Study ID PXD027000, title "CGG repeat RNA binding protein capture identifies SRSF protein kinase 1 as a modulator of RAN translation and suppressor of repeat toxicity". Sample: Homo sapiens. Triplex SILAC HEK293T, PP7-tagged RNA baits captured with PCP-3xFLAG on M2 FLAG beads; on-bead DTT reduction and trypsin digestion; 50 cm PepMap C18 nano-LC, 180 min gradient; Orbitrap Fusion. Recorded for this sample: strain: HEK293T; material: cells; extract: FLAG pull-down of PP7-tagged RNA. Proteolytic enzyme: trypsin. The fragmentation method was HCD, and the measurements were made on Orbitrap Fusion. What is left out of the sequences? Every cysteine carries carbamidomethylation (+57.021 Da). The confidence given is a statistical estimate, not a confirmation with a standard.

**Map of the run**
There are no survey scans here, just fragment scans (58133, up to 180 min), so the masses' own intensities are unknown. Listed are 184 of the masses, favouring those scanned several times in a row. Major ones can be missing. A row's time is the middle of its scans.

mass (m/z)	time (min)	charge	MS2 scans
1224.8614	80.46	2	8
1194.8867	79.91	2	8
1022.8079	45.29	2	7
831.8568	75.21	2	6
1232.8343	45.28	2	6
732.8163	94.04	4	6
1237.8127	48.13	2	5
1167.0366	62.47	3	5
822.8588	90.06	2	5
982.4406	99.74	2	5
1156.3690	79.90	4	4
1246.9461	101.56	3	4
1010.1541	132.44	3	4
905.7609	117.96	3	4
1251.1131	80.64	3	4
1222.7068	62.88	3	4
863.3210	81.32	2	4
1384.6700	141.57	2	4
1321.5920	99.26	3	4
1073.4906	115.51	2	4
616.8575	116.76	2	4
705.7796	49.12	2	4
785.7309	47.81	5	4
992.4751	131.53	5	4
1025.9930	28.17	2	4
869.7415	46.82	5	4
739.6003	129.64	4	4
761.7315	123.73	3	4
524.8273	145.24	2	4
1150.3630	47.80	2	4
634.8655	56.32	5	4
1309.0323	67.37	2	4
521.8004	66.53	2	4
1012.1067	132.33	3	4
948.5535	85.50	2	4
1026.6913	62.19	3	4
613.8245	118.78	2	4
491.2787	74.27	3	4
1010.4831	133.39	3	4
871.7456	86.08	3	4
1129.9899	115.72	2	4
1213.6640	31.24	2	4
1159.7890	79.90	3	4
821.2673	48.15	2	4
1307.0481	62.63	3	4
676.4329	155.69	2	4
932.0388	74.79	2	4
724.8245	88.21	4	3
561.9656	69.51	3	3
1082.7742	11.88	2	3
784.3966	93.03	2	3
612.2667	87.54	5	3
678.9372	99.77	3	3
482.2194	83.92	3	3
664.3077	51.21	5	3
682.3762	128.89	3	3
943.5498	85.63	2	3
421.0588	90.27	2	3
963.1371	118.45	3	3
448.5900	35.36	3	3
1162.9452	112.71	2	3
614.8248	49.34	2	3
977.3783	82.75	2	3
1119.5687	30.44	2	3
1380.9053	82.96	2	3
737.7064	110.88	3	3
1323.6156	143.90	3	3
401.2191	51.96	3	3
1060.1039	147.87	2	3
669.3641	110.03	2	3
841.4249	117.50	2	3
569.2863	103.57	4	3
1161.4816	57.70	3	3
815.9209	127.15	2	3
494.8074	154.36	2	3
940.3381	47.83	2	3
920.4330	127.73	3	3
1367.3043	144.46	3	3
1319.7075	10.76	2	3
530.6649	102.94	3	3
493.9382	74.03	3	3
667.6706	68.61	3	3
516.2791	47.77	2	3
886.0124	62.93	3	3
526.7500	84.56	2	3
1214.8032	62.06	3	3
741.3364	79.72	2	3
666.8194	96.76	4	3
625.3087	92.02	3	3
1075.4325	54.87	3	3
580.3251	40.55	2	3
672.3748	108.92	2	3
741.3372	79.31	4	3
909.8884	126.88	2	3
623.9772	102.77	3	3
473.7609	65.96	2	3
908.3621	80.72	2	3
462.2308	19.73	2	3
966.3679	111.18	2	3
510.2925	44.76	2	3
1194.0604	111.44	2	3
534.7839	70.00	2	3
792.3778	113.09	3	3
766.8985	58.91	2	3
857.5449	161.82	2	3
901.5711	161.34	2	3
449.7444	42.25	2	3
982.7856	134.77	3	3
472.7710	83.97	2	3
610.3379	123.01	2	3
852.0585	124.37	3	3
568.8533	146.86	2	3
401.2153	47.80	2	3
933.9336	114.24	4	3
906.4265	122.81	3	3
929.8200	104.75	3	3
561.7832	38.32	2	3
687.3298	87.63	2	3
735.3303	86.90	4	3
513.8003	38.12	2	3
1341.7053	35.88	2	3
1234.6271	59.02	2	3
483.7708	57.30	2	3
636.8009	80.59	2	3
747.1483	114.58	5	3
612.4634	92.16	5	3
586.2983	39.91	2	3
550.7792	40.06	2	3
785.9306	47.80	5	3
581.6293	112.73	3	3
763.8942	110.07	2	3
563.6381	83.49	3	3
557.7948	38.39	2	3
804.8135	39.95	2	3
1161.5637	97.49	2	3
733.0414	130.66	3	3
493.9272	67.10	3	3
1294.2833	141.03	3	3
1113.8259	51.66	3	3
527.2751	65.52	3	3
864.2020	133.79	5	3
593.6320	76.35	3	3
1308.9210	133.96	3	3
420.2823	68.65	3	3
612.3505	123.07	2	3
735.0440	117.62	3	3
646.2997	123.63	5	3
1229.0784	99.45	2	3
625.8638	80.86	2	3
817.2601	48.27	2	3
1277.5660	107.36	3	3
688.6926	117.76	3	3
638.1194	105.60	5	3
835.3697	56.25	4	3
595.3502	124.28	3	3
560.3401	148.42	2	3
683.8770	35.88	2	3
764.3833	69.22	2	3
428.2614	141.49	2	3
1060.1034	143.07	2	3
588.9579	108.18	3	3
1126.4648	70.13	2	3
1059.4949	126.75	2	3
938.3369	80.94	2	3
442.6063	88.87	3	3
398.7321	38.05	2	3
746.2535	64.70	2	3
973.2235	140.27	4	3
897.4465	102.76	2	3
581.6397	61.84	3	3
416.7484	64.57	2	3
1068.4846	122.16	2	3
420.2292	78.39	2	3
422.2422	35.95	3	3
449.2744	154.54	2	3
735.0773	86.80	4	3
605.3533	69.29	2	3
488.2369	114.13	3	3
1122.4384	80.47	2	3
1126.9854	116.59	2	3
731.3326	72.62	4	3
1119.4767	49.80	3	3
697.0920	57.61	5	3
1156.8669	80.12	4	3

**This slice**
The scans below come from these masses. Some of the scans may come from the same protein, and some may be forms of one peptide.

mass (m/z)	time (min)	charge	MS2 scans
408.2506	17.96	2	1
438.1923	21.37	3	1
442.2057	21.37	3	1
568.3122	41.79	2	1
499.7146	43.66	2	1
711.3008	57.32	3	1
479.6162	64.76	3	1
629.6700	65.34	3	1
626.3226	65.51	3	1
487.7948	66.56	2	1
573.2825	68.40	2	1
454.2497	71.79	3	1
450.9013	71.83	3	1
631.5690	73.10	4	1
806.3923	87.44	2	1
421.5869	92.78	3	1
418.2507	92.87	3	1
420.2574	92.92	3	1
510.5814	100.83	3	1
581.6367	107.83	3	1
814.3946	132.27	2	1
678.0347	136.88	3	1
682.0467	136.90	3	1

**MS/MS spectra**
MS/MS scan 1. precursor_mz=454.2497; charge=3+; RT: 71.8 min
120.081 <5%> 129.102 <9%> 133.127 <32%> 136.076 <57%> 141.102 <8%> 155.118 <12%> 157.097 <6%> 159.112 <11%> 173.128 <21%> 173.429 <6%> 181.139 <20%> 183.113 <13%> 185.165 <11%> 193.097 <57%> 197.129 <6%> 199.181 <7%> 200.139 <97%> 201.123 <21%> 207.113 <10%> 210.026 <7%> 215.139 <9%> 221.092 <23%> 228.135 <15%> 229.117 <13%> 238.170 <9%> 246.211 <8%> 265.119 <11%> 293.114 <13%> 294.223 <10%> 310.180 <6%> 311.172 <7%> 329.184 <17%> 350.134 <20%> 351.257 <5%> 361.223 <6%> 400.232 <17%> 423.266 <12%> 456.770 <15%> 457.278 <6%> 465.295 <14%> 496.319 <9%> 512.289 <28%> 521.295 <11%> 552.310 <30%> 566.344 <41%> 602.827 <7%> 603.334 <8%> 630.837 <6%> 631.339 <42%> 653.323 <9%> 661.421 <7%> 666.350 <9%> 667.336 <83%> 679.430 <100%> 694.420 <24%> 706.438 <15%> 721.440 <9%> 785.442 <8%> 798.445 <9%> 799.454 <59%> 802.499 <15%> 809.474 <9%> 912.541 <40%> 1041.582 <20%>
Matched peaks: y1 +R(+6) (181.14), y2 +E (310.18), y3 +I (423.27), y4 +E (552.31), y5 +D (667.34), y6 +K(+4) (799.45), y6(2+) (400.23), y7 +L (912.54), y7(2+) (456.77), y8 +E (1041.58), y8(2+) (521.30), y9(2+) +Y (602.83), y10(2+) +G (631.34), b2 +VG (157.10), y8-H2O(2+) (512.29), a2 (129.10), internal GYE (350.13), imm. Y (136.08), y9(2+) 13C (603.33)
Leading candidate: VGYELK(+4)DEIER(+6)
How sure: high
Close rivals: -
Source protein: U4/U6 small nuclear ribonucleoprotein Prp31 (PRPF31, Q8WWY3)

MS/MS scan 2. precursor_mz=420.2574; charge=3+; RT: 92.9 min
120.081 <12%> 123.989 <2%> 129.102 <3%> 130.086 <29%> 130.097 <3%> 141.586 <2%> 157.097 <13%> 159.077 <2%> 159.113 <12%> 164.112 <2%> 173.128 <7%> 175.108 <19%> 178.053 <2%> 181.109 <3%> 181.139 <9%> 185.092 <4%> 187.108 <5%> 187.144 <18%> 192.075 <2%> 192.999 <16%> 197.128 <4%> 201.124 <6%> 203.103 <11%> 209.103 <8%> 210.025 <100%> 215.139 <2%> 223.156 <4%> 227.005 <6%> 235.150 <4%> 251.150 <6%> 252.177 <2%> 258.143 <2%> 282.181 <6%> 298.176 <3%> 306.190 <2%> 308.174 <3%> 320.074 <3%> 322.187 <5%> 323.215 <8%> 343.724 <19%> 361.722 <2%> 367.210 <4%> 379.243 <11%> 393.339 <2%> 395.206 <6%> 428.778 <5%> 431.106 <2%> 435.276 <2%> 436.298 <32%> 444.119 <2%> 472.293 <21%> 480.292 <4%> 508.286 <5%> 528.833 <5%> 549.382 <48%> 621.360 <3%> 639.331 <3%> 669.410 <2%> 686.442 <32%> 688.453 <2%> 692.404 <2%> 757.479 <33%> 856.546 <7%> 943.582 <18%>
Matched peaks: y1 +R(+6) (181.14), y2 +A (252.18), y3 +A (323.22), y4 +L (436.30), y5 +L (549.38), y6 +H (686.44), y6(2+) (343.72), y7 +A (757.48), y7(2+) (379.24), y8 +V (856.55), y8(2+) (428.78), y9 +S (943.58), y9(2+) (472.29), y10(2+) +I (528.83), b2 +TT (203.10), y1-NH3 (164.11), y2-NH3 (235.15), y3-NH3 (306.19), y6-NH3 (669.41), b2-H2O (185.09), b3-H2O (298.18), a2 (175.11), internal SV-CO (159.11), internal IS-CO (173.13), internal AH-CO (181.11), internal SV (187.11), internal TI-CO (187.14), internal TI-H2O (197.13), internal IS (201.12), internal AH (209.10), internal TI (215.14), internal HL-CO (223.16), internal HL (251.15), internal SVA (258.14), internal VAH (308.17), internal AHL (322.19), internal SVAH (395.21)
Leading candidate: TTISVAHLLAAR(+6)
How sure: high
Close rivals: -
Source protein: Protein FAM98A (FAM98A, Q8NCA5)

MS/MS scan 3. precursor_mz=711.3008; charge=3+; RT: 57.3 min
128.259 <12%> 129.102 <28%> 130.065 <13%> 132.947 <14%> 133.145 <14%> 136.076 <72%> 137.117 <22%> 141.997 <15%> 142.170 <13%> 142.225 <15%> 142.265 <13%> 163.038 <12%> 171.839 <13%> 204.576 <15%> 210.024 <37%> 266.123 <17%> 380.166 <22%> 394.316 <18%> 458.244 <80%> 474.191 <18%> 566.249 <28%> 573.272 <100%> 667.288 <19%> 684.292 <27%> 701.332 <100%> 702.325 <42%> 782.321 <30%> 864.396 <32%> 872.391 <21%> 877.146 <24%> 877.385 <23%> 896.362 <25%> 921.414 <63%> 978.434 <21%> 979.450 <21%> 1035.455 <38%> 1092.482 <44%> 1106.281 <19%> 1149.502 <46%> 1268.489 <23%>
Matched peaks: y4 (458.24), y5 +D (573.27), y6 +Q (701.33), y7 +Y (864.40), y8 +G (921.41), y9 +G (978.43), y10 +G (1035.46), y11 +G (1092.48), y12 +G (1149.50), b2 +HQ (266.12), b4 +GG (380.17), b5 +W (566.25), b6 +T (667.29), b7 +D (782.32), b9 +GG (896.36), b15 (1268.49), y6-NH3 (684.29), imm. Y (136.08)
Leading candidate: HQGGWTDGGSGGGGGYQDGGYR(+6)
How sure: high
Close rivals: -
Source protein: Protein FAM98A (FAM98A, Q8NCA5)

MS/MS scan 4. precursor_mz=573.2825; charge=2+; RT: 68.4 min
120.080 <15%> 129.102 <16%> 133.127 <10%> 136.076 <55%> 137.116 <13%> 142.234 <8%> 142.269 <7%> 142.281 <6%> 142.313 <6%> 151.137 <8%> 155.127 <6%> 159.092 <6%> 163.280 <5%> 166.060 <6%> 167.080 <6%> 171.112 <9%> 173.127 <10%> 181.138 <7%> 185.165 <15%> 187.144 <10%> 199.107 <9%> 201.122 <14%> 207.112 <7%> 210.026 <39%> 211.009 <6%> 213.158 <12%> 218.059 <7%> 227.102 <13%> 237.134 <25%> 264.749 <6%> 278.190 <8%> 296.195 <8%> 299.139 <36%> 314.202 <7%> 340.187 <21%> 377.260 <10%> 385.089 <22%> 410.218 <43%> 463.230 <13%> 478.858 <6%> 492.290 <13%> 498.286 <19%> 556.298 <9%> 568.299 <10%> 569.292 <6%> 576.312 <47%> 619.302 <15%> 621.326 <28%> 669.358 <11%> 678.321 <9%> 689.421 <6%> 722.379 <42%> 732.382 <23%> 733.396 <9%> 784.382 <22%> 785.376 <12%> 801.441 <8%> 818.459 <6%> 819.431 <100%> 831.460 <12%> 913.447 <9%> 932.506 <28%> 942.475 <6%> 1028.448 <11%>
Matched peaks: y1 +R(+6) (181.14), y2 +P (278.19), y3 +V (377.26), y4 +D (492.29), y5 +E (621.33), y6 +T (722.38), y7 +P (819.43), y7(2+) (410.22), a2 (299.14), imm. Y (136.08)
Leading candidate: YYPTEDVPR(+6)
How sure: high
Close rivals: -
Source protein: Large ribosomal subunit protein eL6 (RPL6, Q02878)

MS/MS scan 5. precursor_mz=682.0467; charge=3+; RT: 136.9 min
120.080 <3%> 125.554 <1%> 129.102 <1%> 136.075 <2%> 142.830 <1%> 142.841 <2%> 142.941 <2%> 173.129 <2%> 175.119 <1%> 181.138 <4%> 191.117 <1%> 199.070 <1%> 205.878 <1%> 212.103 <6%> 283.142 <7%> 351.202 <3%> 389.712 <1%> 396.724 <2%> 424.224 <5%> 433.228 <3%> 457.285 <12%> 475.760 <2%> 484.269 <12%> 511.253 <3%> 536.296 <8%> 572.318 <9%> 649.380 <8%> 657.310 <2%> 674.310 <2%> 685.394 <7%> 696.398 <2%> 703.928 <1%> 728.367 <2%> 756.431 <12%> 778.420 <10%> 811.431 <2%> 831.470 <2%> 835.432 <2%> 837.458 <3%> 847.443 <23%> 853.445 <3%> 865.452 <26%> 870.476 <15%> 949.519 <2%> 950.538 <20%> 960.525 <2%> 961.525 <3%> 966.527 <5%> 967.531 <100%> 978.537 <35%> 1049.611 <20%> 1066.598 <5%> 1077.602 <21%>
Matched peaks: y1 +R(+6) (181.14), y3 +YI (457.29), y4 +D (572.32), y5 +L (685.39), y6 +A (756.43), y7 +N (870.48), y8 +P (967.53), y8(2+) (484.27), y9 +V (1066.60), b4 (536.30), b5 +L (649.38), b6 +E (778.42), b6(2+) (389.71), b7 +S (865.45), b7(2+) (433.23), b8 +L (978.54), b9 +V (1077.60), y7-NH3 (853.45), y8-H2O (949.52), y8-NH3(2+) (475.76), b7-H2O (847.44), b7-H2O(2+) (424.22), b8-H2O (960.53), a7 (837.46), a8 (950.54), a9 (1049.61), internal PN (212.10), internal PNA (283.14), internal PNALD (511.25), internal PNALDY (674.31), imm. F (120.08), imm. Y (136.08)
Leading candidate: R(+6)FPELESLVPNALDYIR(+6)
How sure: high
Close rivals: -
Source protein: U4/U6 small nuclear ribonucleoprotein Prp31 (PRPF31, Q8WWY3)

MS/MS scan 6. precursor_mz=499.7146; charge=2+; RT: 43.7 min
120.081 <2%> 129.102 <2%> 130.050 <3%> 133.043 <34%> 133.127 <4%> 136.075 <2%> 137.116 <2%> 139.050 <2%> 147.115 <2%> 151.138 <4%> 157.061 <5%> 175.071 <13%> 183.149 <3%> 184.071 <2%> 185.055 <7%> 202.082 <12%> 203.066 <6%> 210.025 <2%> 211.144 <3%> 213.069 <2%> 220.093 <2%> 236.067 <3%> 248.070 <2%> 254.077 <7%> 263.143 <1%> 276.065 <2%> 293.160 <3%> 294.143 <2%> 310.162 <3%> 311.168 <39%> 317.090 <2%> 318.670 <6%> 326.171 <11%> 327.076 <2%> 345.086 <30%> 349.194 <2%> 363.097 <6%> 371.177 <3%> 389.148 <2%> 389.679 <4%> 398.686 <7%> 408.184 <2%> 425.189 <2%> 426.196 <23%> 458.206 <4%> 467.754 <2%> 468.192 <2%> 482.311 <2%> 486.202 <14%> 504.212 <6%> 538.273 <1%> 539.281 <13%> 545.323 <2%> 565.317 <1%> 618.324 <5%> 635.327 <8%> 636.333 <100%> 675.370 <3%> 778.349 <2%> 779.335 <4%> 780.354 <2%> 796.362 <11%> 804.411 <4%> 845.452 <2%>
Matched peaks: y1 +K(+4) (151.14), y2 +C (311.17), y3 +D (426.20), y4 +L (539.28), y5 +P (636.33), y5(2+) (318.67), y6 +C (796.36), y6(2+) (398.69), b2 +DS (203.07), b3 +C (363.10), y1-H2O (133.13), y2-H2O (293.16), y2-NH3 (294.14), y3-H2O (408.18), y5-H2O (618.32), y6-H2O (778.35), y6-NH3 (779.34), y6-H2O(2+) (389.68), b2-H2O (185.06), b3-H2O (345.09), a2 (175.07), internal PL-CO (183.15), internal PL (211.14), internal SC (248.07), internal DC (276.07), internal PLD (326.17), internal CPL (371.18), internal LDC (389.15), internal SCPL (458.21), internal CPLD (486.20), imm. C(cam) (133.04)
Leading candidate: DSCPLDCK(+4)
How sure: high
Close rivals: -
Source protein: Serine/arginine-rich splicing factor 3 (SRSF3, P84103)

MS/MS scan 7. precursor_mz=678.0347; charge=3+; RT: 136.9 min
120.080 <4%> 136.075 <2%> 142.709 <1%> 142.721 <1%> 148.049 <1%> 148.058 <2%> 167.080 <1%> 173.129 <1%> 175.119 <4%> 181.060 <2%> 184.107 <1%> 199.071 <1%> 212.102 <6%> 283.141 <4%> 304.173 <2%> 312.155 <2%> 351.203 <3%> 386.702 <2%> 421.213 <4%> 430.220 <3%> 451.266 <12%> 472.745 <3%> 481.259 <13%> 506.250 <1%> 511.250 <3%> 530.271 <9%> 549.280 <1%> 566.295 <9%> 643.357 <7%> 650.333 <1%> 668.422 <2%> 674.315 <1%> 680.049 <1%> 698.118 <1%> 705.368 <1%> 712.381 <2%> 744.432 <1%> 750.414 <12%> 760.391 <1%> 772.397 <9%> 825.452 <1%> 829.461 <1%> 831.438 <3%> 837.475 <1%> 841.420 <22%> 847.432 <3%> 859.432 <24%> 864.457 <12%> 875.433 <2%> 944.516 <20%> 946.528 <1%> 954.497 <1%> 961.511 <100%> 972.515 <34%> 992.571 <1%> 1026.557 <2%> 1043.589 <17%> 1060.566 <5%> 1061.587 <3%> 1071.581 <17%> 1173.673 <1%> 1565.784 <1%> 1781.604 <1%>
Matched peaks: y1 +R (175.12), y3 +YI (451.27), y4 +D (566.30), y6 +AL (750.41), y7 +N (864.46), y8 +P (961.51), y8(2+) (481.26), y10 +LV (1173.67), b2 +RF (304.17), b4 +PE (530.27), b5 +L (643.36), b6 +E (772.40), b6(2+) (386.70), b7 +S (859.43), b7(2+) (430.22), b8 +L (972.52), b9 +V (1071.58), y7-NH3 (847.43), y8-NH3(2+) (472.75), b7-H2O (841.42), b7-H2O(2+) (421.21), b8-H2O (954.50), a7 (831.44), a8 (944.52), a9 (1043.59), internal PN-CO (184.11), internal PN (212.10), internal PNA (283.14), internal PNALD (511.25), internal PNALDY (674.32), imm. F (120.08), imm. Y (136.08)
Leading candidate: RFPELESLVPNALDYIR
How sure: high
Close rivals: -
Source protein: U4/U6 small nuclear ribonucleoprotein Prp31 (PRPF31, Q8WWY3)

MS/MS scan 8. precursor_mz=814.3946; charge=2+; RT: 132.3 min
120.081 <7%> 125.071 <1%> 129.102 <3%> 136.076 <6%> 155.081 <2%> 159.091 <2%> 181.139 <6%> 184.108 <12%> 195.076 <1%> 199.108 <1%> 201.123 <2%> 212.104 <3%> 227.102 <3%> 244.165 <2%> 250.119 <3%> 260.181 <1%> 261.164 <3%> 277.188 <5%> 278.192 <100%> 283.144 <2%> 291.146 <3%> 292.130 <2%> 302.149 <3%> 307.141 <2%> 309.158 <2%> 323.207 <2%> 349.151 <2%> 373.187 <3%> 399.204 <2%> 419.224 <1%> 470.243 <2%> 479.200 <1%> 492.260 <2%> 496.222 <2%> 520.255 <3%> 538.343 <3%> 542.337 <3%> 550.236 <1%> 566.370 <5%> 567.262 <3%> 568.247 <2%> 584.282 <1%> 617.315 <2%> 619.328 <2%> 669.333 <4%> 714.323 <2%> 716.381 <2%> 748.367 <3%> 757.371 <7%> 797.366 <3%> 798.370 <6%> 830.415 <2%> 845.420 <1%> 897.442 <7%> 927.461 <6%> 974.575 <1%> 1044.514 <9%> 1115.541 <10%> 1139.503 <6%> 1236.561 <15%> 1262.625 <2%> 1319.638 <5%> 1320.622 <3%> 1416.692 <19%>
Matched peaks: y1 +R(+6) (181.14), y2 +P (278.19), y5 +FED (669.33), y6 +E (798.37), y7 +V (897.44), y8 +F (1044.51), y9 +A (1115.54), y10 +F (1262.63), y11 +G (1319.64), y12 +P (1416.69), y13(2+) +P (757.37), b2 +NP (212.10), b3 +P (309.16), b6 +GFA (584.28), b8 +FV (830.42), y2-H2O (260.18), y2-NH3 (261.16), y13-H2O(2+) (748.37), b2-NH3 (195.08), b3-H2O (291.15), b3-NH3 (292.13), b4-NH3 (349.15), b5-NH3 (496.22), b6-NH3 (567.26), b7-NH3 (714.32), a2 (184.11), internal PG (155.08), internal PGF (302.15), internal PGFA (373.19), internal PPGF (399.20), internal PPGFA (470.24), internal PGFAF (520.26), internal PGFAFV (619.33), imm. F (120.08)
Leading candidate: NPPGFAFVEFEDPR(+6)
How sure: high
Close rivals: -
Source protein: Serine/arginine-rich splicing factor 3 (SRSF3, P84103) (or a close relative)

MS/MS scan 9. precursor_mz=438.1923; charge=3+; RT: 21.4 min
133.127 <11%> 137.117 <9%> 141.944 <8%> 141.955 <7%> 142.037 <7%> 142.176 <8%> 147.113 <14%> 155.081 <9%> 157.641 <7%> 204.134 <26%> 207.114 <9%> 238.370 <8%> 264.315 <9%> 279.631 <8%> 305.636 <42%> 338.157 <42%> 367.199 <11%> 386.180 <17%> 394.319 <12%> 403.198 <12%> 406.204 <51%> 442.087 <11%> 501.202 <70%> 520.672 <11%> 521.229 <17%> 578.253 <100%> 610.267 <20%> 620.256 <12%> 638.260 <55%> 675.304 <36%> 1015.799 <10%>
Matched peaks: y4 (406.20), y5 +D (521.23), y6 +G (578.25), y7 +P (675.30), y7(2+) (338.16), b4 (386.18), b5 +D (501.20), b6 +H (638.26), b6-H2O (620.26), a6 (610.27), internal PG (155.08)
Leading candidate: DGRGDHPGDSGSR
How sure: high
Close rivals: -
Source protein: Zinc finger protein 318 (ZNF318, Q5VUA4)

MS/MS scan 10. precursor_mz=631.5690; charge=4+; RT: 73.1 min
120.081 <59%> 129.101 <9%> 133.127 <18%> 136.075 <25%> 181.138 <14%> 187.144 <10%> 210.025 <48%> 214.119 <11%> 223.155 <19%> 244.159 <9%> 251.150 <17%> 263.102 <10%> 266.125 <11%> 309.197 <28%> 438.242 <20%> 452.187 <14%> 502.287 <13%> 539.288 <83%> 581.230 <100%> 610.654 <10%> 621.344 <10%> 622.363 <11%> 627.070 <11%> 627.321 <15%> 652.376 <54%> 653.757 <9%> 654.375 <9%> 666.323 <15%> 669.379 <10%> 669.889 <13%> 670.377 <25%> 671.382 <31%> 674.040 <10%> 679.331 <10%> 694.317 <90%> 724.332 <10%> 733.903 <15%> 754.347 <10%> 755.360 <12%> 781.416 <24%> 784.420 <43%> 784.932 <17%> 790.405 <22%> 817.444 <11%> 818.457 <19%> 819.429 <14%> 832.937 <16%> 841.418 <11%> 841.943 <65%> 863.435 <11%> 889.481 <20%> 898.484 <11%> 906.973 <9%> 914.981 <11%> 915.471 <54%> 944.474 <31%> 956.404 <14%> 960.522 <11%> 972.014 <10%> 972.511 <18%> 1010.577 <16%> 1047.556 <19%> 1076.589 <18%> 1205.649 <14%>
Matched peaks: y1 +R(+6) (181.14), y2 +Q (309.20), y3 +E (438.24), y4 +T (539.29), y5 +I (652.38), y6 +E (781.42), y7 +Y (944.47), y8 +K(+4) (1076.59), y9 +E (1205.65), y10(2+) +K(+4) (669.38), y11(2+) +E (733.90), y12(2+) +T (784.42), y13(2+) +D (841.94), y14(2+) +F (915.47), y14(3+) (610.65), y15(2+) +I (972.01), b2 +HQ (266.13), b4 +EG (452.19), b5 +E (581.23), b6 +I (694.32), b8 +FD (956.40), b12(2+) (724.33), b13(2+) +K(+4) (790.41), y13-H2O(2+) (832.94), y14-NH3(2+) (906.97), a6 (666.32), precursor-H2O(4+) (627.07), precursor-NH3(4+) (627.32), internal FD (263.10), imm. F (120.08), imm. Y (136.08), y15(2+) 13C (972.51)
Leading candidate: HQEGEIFDTEK(+4)EK(+4)YEITEQR(+6)
How sure: high
Close rivals: -
Source protein: Large ribosomal subunit protein eL6 (RPL6, Q02878)

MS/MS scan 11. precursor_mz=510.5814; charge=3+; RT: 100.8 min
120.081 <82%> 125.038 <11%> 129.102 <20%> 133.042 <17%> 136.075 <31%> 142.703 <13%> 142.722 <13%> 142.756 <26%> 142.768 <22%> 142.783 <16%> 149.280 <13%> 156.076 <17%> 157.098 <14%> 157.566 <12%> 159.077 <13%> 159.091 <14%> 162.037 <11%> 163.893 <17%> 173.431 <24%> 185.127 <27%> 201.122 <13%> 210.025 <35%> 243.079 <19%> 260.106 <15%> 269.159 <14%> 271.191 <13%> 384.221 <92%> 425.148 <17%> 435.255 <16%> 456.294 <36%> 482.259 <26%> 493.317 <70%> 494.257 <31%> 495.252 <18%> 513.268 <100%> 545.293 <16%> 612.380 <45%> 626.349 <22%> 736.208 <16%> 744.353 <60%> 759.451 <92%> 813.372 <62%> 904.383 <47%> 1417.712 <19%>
Matched peaks: y1 +R(+10) (185.13), y4 +GAA (384.22), y5 +E (513.27), y6 +L (626.35), b4 (482.26), b6 +FD (744.35), b7 +C (904.38), y5-H2O (495.25), imm. F (120.08), imm. C(cam) (133.04)
Leading candidate: SR(+10)DIFDCLEGAAR(+10)
How sure: high
Close rivals: -
Source protein: U5 small nuclear ribonucleoprotein TSSC4 (TSSC4, Q9Y5U2)

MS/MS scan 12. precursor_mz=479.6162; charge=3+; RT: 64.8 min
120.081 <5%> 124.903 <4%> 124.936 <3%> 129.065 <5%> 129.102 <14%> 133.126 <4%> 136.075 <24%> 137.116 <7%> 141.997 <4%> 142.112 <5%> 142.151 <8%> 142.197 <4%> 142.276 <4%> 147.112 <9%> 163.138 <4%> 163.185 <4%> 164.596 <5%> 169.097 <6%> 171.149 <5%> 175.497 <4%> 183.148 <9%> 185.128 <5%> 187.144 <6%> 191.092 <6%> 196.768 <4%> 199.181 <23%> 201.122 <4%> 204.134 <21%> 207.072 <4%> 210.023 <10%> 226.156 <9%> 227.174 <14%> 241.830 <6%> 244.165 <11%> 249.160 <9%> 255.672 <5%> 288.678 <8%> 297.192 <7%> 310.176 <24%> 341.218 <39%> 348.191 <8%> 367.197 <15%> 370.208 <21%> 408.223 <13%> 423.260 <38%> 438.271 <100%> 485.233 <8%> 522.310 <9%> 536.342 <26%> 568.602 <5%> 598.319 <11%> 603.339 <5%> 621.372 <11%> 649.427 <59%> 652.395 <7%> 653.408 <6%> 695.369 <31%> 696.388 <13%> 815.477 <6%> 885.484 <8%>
Matched peaks: y1 +K (147.11), y2 +P (244.17), y3 +P (341.22), y4 +P (438.27), y6 +TI (652.40), y7 +Y (815.48), b2 +PK (226.16), b3 +A (297.19), b5 +PQ (522.31), b6 +V (621.37), b8 +YT (885.48), y1-H2O (129.10), imm. Y (136.08)
Leading candidate: PKAPQVYTIPPPK as its M+1 isotope
How sure: fairly high
Close rivals: -

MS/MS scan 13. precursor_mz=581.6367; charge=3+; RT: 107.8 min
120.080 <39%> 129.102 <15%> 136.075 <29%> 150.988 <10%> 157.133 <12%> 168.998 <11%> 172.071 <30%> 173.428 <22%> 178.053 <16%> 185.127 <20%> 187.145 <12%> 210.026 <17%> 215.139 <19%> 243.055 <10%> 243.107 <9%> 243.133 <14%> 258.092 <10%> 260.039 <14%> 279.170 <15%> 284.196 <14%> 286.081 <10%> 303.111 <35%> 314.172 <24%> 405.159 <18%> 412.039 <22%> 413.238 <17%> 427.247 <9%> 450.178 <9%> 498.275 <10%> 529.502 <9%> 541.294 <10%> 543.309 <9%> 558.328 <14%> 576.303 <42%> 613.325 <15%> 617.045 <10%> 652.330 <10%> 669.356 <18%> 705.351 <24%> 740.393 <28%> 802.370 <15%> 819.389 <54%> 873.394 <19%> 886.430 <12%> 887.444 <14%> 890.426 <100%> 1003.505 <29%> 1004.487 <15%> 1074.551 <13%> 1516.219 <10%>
Matched peaks: y1 +R(+10) (185.13), y2 +V (284.20), y3 +E (413.24), y4 +Y (576.30), y5 +E (705.35), y6 +N (819.39), y7 +A (890.43), y8 +I (1003.51), y9 +A (1074.55), b2 +IE (243.13), b3 +A (314.17), b5 +IN (541.29), b6 +Q (669.36), b7 +A (740.39), y6-NH3 (802.37), y7-NH3 (873.39), b6-NH3 (652.33), a2 (215.14), internal NQ (243.11), imm. Y (136.08)
Leading candidate: IEAINQAIANEYEVR(+10)
How sure: high
Close rivals: -
Source protein: Protein FAM98A (FAM98A, Q8NCA5)

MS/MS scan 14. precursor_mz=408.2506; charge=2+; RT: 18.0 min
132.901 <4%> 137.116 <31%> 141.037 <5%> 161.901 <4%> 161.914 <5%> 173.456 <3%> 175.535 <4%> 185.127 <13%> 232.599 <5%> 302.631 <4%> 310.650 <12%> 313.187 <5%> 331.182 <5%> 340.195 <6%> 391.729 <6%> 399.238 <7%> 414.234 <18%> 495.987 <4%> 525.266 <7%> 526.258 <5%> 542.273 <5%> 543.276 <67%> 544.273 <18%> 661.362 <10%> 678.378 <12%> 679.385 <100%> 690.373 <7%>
Matched peaks: y1 +R(+10) (185.13), y3 +GA (313.19), y4 +T (414.23), y6 +EK(+8) (679.39), y6(2+) (340.20), y6-H2O (661.36)
Leading candidate: K(+8)EK(+8)TGAR(+10)
How sure: medium
Close rivals: K(+8)K(+8)ETGAR(+10), very low
These differ by one swap of neighbours.
Source protein: Kinesin-like protein KIF26B (KIF26B, Q2KJY2), if the peptide is right

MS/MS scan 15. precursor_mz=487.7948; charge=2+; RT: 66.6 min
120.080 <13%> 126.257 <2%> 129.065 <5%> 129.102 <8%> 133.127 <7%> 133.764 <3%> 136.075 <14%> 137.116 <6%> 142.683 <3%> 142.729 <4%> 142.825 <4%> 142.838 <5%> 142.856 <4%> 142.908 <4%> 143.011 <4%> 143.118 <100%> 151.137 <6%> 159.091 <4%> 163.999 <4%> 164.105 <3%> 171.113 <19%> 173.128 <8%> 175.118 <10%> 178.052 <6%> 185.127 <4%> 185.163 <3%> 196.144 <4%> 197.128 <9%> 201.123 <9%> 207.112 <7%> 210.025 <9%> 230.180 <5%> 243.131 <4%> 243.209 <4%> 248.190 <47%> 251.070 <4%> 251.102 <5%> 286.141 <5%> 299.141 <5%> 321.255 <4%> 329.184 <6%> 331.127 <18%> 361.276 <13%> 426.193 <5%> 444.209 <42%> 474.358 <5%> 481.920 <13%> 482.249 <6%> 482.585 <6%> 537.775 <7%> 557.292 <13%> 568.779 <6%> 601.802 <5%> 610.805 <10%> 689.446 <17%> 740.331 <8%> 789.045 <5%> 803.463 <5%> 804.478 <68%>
Matched peaks: y1 +K(+4) (151.14), y2 +P (248.19), y3 +L (361.28), y4 +I (474.36), y6 +SQ (689.45), y7 +D (804.48), b2 +AV (171.11), b3 +D (286.14), y1-H2O (133.13), y2-H2O (230.18), a2 (143.12), internal SQI (329.18), internal DSQ (331.13), internal DSQI (444.21)
Leading candidate: AVDSQILPK(+4)
How sure: high
Close rivals: -
Source protein: Large ribosomal subunit protein eL6 (RPL6, Q02878)

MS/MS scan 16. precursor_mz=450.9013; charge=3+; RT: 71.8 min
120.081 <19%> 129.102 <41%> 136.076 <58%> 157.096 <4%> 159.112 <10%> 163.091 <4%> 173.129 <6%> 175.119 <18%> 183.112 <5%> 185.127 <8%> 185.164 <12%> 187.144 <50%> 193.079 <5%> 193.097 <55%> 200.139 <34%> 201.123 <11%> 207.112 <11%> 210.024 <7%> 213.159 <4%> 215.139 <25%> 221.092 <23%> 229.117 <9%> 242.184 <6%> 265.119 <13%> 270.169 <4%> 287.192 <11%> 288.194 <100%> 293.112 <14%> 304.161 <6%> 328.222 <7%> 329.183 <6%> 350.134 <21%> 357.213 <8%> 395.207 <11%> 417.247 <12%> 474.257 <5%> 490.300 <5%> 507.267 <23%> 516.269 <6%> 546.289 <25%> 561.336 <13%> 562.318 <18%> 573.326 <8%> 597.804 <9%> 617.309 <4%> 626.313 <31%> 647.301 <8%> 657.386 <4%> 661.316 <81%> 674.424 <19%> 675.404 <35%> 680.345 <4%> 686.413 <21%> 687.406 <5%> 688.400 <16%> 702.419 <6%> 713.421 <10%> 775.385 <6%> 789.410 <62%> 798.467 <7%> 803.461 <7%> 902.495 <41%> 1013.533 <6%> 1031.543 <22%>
Against scan 1, the neutral mass is about 10.05 Da lighter. The peaks in common include that scan's b2. Moved by the same mass, divided by the ion's charge: scan 1's y6 to 789.41, y6(2+) to 395.21, y7 to 902.50, y8 to 1031.54, y8(2+) to 516.27.
Matched peaks: y1 +R (175.12), y2 +E (304.16), y3 +I (417.25), y4 +E (546.29), y5 +D (661.32), y6 +K (789.41), y6(2+) (395.21), y7 +L (902.50), y8 +E (1031.54), y8(2+) (516.27), y9(2+) +Y (597.80), y10(2+) +G (626.31), b2 +VG (157.10), y8-H2O (1013.53), y8-H2O(2+) (507.27), y10-H2O(2+) (617.31), a2 (129.10), internal GY-CO (193.10), internal GY (221.09), internal LK (242.18), internal YE-CO (265.12), internal YE (293.11), internal GYE (350.13), internal LKD (357.21), imm. Y (136.08)
Leading candidate: VGYELKDEIER
How sure: high
Close rivals: -
Source protein: U4/U6 small nuclear ribonucleoprotein Prp31 (PRPF31, Q8WWY3)

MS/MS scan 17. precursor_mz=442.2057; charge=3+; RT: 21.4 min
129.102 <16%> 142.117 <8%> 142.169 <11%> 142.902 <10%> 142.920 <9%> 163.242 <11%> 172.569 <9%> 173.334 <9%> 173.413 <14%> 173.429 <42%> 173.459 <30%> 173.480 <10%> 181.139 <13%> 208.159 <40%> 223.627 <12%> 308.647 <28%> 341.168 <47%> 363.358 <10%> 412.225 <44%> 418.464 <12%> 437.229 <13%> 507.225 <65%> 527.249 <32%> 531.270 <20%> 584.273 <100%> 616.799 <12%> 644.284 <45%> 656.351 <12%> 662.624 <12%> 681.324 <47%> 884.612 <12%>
Matched peaks: y1 +R(+6) (181.14), y4 +SGS (412.23), y5 +D (527.25), y6 +G (584.27), y7 +P (681.32), y7(2+) (341.17), b5 (507.23), b6 +H (644.28)
Leading candidate: DGR(+6)GDHPGDSGSR(+6)
How sure: high
Close rivals: -
Source protein: Zinc finger protein 318 (ZNF318, Q5VUA4)

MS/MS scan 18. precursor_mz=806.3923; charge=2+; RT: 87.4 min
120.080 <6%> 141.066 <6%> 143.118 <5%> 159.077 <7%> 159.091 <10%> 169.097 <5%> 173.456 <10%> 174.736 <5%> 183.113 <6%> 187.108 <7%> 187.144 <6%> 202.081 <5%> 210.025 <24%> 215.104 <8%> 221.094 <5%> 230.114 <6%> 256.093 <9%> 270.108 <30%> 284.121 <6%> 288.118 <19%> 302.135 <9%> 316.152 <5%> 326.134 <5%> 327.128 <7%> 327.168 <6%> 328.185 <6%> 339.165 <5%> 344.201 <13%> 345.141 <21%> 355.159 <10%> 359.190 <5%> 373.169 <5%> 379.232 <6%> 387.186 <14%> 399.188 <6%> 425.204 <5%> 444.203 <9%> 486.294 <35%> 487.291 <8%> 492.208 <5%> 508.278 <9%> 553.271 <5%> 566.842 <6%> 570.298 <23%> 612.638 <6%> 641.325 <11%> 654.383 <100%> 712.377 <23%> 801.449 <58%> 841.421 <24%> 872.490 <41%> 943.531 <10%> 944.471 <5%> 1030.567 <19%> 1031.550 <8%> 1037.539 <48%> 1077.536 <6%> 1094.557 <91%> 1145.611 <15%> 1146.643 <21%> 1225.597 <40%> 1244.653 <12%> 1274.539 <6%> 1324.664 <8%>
Matched peaks: y2 +YR(+6) (344.20), y4 +PE (570.30), y5 +A (641.33), y6 +A (712.38), y7 +E (841.42), y9 +PV (1037.54), y10 +G (1094.56), y11 +M (1225.60), y12 +V (1324.66), b2 +AS (159.08), b3 +E (288.12), b4 +V (387.19), y4-NH3 (553.27), y10-NH3 (1077.54), b2-H2O (141.07), b3-H2O (270.11), a4 (359.19), internal SEV (316.15)
Leading candidate: ASEVMGPVEAAPEYR(+6)
How sure: high
Close rivals: -
Source protein: U4/U6 small nuclear ribonucleoprotein Prp31 (PRPF31, Q8WWY3)

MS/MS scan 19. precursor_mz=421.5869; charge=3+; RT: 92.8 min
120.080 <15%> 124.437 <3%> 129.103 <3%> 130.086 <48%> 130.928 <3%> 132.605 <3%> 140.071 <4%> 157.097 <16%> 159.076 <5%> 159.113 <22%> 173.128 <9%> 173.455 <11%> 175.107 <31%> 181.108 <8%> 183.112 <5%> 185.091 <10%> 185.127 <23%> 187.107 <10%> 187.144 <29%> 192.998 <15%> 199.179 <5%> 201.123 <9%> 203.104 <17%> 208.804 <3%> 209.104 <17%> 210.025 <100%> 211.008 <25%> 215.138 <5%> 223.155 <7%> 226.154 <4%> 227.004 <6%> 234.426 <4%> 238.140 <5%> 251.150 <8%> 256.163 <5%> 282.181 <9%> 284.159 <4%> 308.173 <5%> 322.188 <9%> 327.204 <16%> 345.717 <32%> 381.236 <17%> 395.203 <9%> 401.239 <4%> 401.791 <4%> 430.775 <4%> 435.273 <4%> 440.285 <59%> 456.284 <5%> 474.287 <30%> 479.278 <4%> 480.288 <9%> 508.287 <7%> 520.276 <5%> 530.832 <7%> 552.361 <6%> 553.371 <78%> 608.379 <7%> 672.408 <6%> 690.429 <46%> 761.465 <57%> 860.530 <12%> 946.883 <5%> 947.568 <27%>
Against scan 2, this peptide measures about 3.99 Da heavier. Recurring here: that scan's b2. Moved by the same mass: scan 2's y1 to 185.13, y2 to 256.16, y3 to 327.20, y4 to 440.29, y5 to 553.37.
Matched peaks: y1 +R(+10) (185.13), y2 +A (256.16), y3 +A (327.20), y4 +L (440.29), y5 +L (553.37), y6 +H (690.43), y6(2+) (345.72), y7 +A (761.47), y7(2+) (381.24), y8 +V (860.53), y8(2+) (430.78), y9 +S (947.57), y9(2+) (474.29), y10(2+) +I (530.83), b2 +TT (203.10), b2-H2O (185.09), a2 (175.11), internal SV-CO (159.11), internal IS-CO (173.13), internal AH-CO (181.11), internal IS-H2O (183.11), internal SV (187.11), internal TI-CO (187.14), internal IS (201.12), internal AH (209.10), internal TI (215.14), internal HL-CO (223.16), internal HL (251.15), internal VAH (308.17), internal AHL (322.19), internal SVAH (395.20), internal TISV (401.24), internal AHLL (435.27)
Leading candidate: TTISVAHLLAAR(+10)
How sure: high
Close rivals: -
Source protein: Protein FAM98A (FAM98A, Q8NCA5)

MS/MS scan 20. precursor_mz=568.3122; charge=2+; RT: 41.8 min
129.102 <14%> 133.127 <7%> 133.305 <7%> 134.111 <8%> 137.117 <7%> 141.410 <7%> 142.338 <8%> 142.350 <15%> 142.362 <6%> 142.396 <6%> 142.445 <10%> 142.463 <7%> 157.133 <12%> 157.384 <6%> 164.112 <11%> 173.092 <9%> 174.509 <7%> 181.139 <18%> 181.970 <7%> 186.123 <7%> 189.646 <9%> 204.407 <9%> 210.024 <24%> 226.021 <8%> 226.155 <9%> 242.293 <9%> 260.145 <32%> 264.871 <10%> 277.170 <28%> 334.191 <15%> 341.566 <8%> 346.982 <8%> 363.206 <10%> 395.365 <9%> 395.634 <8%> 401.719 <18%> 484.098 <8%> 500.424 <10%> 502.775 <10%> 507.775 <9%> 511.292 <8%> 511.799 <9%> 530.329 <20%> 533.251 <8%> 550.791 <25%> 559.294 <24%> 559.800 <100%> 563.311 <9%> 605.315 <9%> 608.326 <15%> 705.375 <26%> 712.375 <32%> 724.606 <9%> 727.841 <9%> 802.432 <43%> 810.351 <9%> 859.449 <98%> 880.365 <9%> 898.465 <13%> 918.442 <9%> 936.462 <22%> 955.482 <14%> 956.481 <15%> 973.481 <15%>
Matched peaks: y1 +R(+6) (181.14), y5 (608.33), y6 +P (705.38), y7 +P (802.43), y7(2+) (401.72), y8 +G (859.45), y9(2+) +R(+6) (511.29), b2 +NR(+6) (277.17), b3 +G (334.19), b7 (712.38), b8 +W (898.47), b9 +G (955.48), y1-NH3 (164.11), y9-NH3(2+) (502.78), b2-NH3 (260.15), precursor-NH3(2+) (559.80), b9 13C (956.48)
Leading candidate: NR(+6)GPPPSWGR(+6)
How sure: high
Close rivals: -
Source protein: Serine/arginine-rich splicing factor 3 (SRSF3, P84103)

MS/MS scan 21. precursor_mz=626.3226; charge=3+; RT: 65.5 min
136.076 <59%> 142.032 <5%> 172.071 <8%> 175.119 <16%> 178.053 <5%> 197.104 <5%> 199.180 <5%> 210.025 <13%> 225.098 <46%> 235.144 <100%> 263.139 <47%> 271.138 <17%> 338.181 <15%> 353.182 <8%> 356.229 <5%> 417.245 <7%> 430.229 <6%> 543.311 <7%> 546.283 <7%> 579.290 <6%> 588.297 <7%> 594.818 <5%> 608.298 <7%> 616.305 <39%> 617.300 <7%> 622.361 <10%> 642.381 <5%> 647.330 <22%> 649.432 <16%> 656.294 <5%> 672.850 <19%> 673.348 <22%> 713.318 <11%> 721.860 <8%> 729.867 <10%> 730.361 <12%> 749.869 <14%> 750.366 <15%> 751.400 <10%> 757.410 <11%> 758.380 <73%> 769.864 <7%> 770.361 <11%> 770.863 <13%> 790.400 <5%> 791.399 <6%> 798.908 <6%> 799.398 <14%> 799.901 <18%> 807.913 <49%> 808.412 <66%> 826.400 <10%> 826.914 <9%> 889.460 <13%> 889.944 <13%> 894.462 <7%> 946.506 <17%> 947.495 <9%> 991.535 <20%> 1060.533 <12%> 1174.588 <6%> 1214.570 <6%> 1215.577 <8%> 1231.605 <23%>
Matched peaks: y1 +R (175.12), y3 +LE (417.25), y4 +E (546.28), y5 +T (647.33), y7 +NK (889.46), y8 +G (946.51), y9 +N (1060.53), y10 +N (1174.59), y11 +G (1231.61), y11(2+) (616.31), y12(2+) +L (672.85), y13(2+) +N (729.87), y14(2+) +G (758.38), y15(2+) +V (807.91), b2 +VY (263.14), y6-H2O (757.41), y10-NH3(2+) (579.29), y11-NH3 (1214.57), y14-NH3(2+) (749.87), y15-H2O(2+) (798.91), b8-H2O (799.40), b14-H2O(2+) (721.86), a2 (235.14), internal GN (172.07), internal VGN (271.14), imm. Y (136.08), y12(2+) 13C (673.35), y14-NH3(2+) 13C (750.37), y15(2+) 13C (808.41), y11-NH3 13C (1215.58)
Leading candidate: VYVGNLGNNGNKTELER
How sure: high
Close rivals: -
Source protein: Serine/arginine-rich splicing factor 3 (SRSF3, P84103)

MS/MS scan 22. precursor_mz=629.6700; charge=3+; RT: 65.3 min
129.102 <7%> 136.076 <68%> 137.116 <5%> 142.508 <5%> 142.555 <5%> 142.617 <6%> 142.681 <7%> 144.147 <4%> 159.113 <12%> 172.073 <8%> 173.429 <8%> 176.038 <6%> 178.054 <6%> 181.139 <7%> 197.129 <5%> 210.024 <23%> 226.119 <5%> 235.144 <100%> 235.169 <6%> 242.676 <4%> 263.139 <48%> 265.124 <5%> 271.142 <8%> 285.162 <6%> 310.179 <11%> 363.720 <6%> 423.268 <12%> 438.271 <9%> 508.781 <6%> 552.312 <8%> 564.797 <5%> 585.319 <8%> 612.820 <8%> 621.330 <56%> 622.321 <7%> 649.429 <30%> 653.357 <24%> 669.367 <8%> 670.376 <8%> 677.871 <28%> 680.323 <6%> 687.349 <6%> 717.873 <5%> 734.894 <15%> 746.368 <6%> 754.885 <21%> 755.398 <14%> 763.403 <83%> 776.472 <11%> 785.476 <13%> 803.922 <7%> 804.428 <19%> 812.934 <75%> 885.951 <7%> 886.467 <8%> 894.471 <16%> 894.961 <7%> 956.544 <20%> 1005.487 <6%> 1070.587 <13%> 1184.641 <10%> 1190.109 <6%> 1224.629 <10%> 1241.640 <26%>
Against scan 21, the neutral mass is about 10.04 Da heavier. Recurring here: that scan's b2. Moved by the same mass, divided by the ion's charge: that scan's y8 to 956.54, y9 to 1070.59, y10 to 1184.64, y11 to 1241.64, y11(2+) to 621.33.
Matched peaks: y1 +R(+6) (181.14), y2 +E (310.18), y3 +L (423.27), y4 +E (552.31), y5 +T (653.36), y6 +K(+4) (785.48), y8 +GN (956.54), y9 +N (1070.59), y10 +N (1184.64), y11 +G (1241.64), y11(2+) (621.33), y12(2+) +L (677.87), y13(2+) +N (734.89), y14(2+) +G (763.40), y15(2+) +V (812.93), y16(2+) +Y (894.47), b2 +VY (263.14), y11-NH3 (1224.63), y11-NH3(2+) (612.82), y12-NH3(2+) (669.37), y14-NH3(2+) (754.89), y15-H2O(2+) (803.92), y15-NH3(2+) (804.43), y16-NH3(2+) (885.95), a2 (235.14), internal GN (172.07), internal VGN (271.14), imm. Y (136.08)
Leading candidate: VYVGNLGNNGNK(+4)TELER(+6)
How sure: high
Close rivals: -
Source protein: Serine/arginine-rich splicing factor 3 (SRSF3, P84103)

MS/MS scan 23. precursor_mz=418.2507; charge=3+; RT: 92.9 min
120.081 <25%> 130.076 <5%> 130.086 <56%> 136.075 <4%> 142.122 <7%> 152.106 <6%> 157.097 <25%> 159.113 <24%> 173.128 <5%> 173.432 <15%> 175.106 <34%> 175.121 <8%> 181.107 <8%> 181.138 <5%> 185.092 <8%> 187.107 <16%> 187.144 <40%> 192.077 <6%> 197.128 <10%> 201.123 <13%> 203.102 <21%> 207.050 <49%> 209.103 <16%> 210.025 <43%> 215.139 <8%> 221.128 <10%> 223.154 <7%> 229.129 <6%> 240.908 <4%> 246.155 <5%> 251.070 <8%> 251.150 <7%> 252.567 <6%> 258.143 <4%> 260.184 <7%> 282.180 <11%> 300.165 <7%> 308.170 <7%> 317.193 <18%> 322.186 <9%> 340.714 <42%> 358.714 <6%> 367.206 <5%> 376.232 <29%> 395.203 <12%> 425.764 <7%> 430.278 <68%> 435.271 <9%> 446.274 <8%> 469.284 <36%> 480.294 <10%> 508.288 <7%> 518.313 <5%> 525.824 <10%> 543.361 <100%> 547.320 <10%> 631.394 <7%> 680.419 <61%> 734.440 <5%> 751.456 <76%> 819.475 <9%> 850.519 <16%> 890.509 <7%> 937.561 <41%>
Relative to scan 2, this peptide measures about 6.02 Da lighter. Recurring here: scan 2's b2. Shifted by that mass: scan 2's y1 to 175.12, y2 to 246.16, y3 to 317.19, y4 to 430.28, y5 to 543.36.
Matched peaks: y1 +R (175.12), y2 +A (246.16), y3 +A (317.19), y4 +L (430.28), y5 +L (543.36), y6 +H (680.42), y6(2+) (340.71), y7 +A (751.46), y7(2+) (376.23), y8 +V (850.52), y8(2+) (425.76), y9 +S (937.56), y9(2+) (469.28), y10(2+) +I (525.82), b2 +TT (203.10), y2-NH3 (229.13), y3-NH3 (300.17), y7-NH3 (734.44), b2-H2O (185.09), a2 (175.11), internal SV-CO (159.11), internal IS-CO (173.13), internal AH-CO (181.11), internal SV (187.11), internal TI-CO (187.14), internal TI-H2O (197.13), internal IS (201.12), internal AH (209.10), internal TI (215.14), internal HL-CO (223.15), internal HL (251.15), internal SVA (258.14), internal VAH (308.17), internal AHL (322.19), internal SVAH (395.20), internal AHLL (435.27)
Leading candidate: TTISVAHLLAAR
How sure: high
Close rivals: -
Source protein: Protein FAM98A (FAM98A, Q8NCA5)

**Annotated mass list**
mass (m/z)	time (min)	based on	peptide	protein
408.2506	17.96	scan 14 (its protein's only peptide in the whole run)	K(+8)EK(+8)TGAR(+10) (uncertain)	KIF26B, if the peptide is right (rests on one peptide)
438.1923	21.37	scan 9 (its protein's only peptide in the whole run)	DGRGDHPGDSGSR	ZNF318 (rests on one peptide)
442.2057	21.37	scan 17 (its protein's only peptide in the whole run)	DGR(+6)GDHPGDSGSR(+6)	ZNF318 (rests on one peptide)
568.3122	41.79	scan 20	NR(+6)GPPPSWGR(+6)	SRSF3
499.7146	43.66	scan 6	DSCPLDCK(+4)	SRSF3
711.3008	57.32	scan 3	HQGGWTDGGSGGGGGYQDGGYR(+6)	FAM98A
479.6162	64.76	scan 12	PKAPQVYTIPPPK as its M+1 isotope	-
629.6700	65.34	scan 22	VYVGNLGNNGNK(+4)TELER(+6)	SRSF3
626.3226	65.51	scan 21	VYVGNLGNNGNKTELER	SRSF3
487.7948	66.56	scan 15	AVDSQILPK(+4)	RPL6
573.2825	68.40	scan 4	YYPTEDVPR(+6)	RPL6
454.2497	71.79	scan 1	VGYELK(+4)DEIER(+6)	PRPF31
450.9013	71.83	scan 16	VGYELKDEIER	PRPF31
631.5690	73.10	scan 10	HQEGEIFDTEK(+4)EK(+4)YEITEQR(+6)	RPL6
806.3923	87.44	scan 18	ASEVMGPVEAAPEYR(+6)	PRPF31
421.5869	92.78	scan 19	TTISVAHLLAAR(+10)	FAM98A
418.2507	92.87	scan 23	TTISVAHLLAAR	FAM98A
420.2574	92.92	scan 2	TTISVAHLLAAR(+6)	FAM98A
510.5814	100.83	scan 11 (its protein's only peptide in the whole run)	SR(+10)DIFDCLEGAAR(+10)	TSSC4 (rests on one peptide)
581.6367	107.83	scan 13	IEAINQAIANEYEVR(+10)	FAM98A
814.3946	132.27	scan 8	NPPGFAFVEFEDPR(+6)	SRSF3 (or a close relative)
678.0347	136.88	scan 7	RFPELESLVPNALDYIR	PRPF31
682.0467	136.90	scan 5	R(+6)FPELESLVPNALDYIR(+6)	PRPF31

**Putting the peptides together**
- Scans 1, 5, 7, 16 and 18: 3 peptides of U4/U6 small nuclear ribonucleoprotein Prp31 (PRPF31, Q8WWY3). These scans cover residues 77-91, 121-137 and 316-326 of its 499 residues.
- Scans 2, 3, 13, 19 and 23: 3 peptides of Protein FAM98A (FAM98A, Q8NCA5). These scans cover residues 204-218, 261-272 and 379-400 of its 518 residues.
- Scans 4, 10 and 15: 3 peptides of Large ribosomal subunit protein eL6 (RPL6, Q02878). These scans cover residues 115-123, 227-246 and 252-260 of its 288 residues.
- Scans 6, 8, 20, 21 and 22: 4 peptides of Serine/arginine-rich splicing factor 3 (SRSF3, P84103). These scans cover residues 4-28, 44-57 and 89-98 of its 164 residues. 1 of the peptides could also come from a close relative.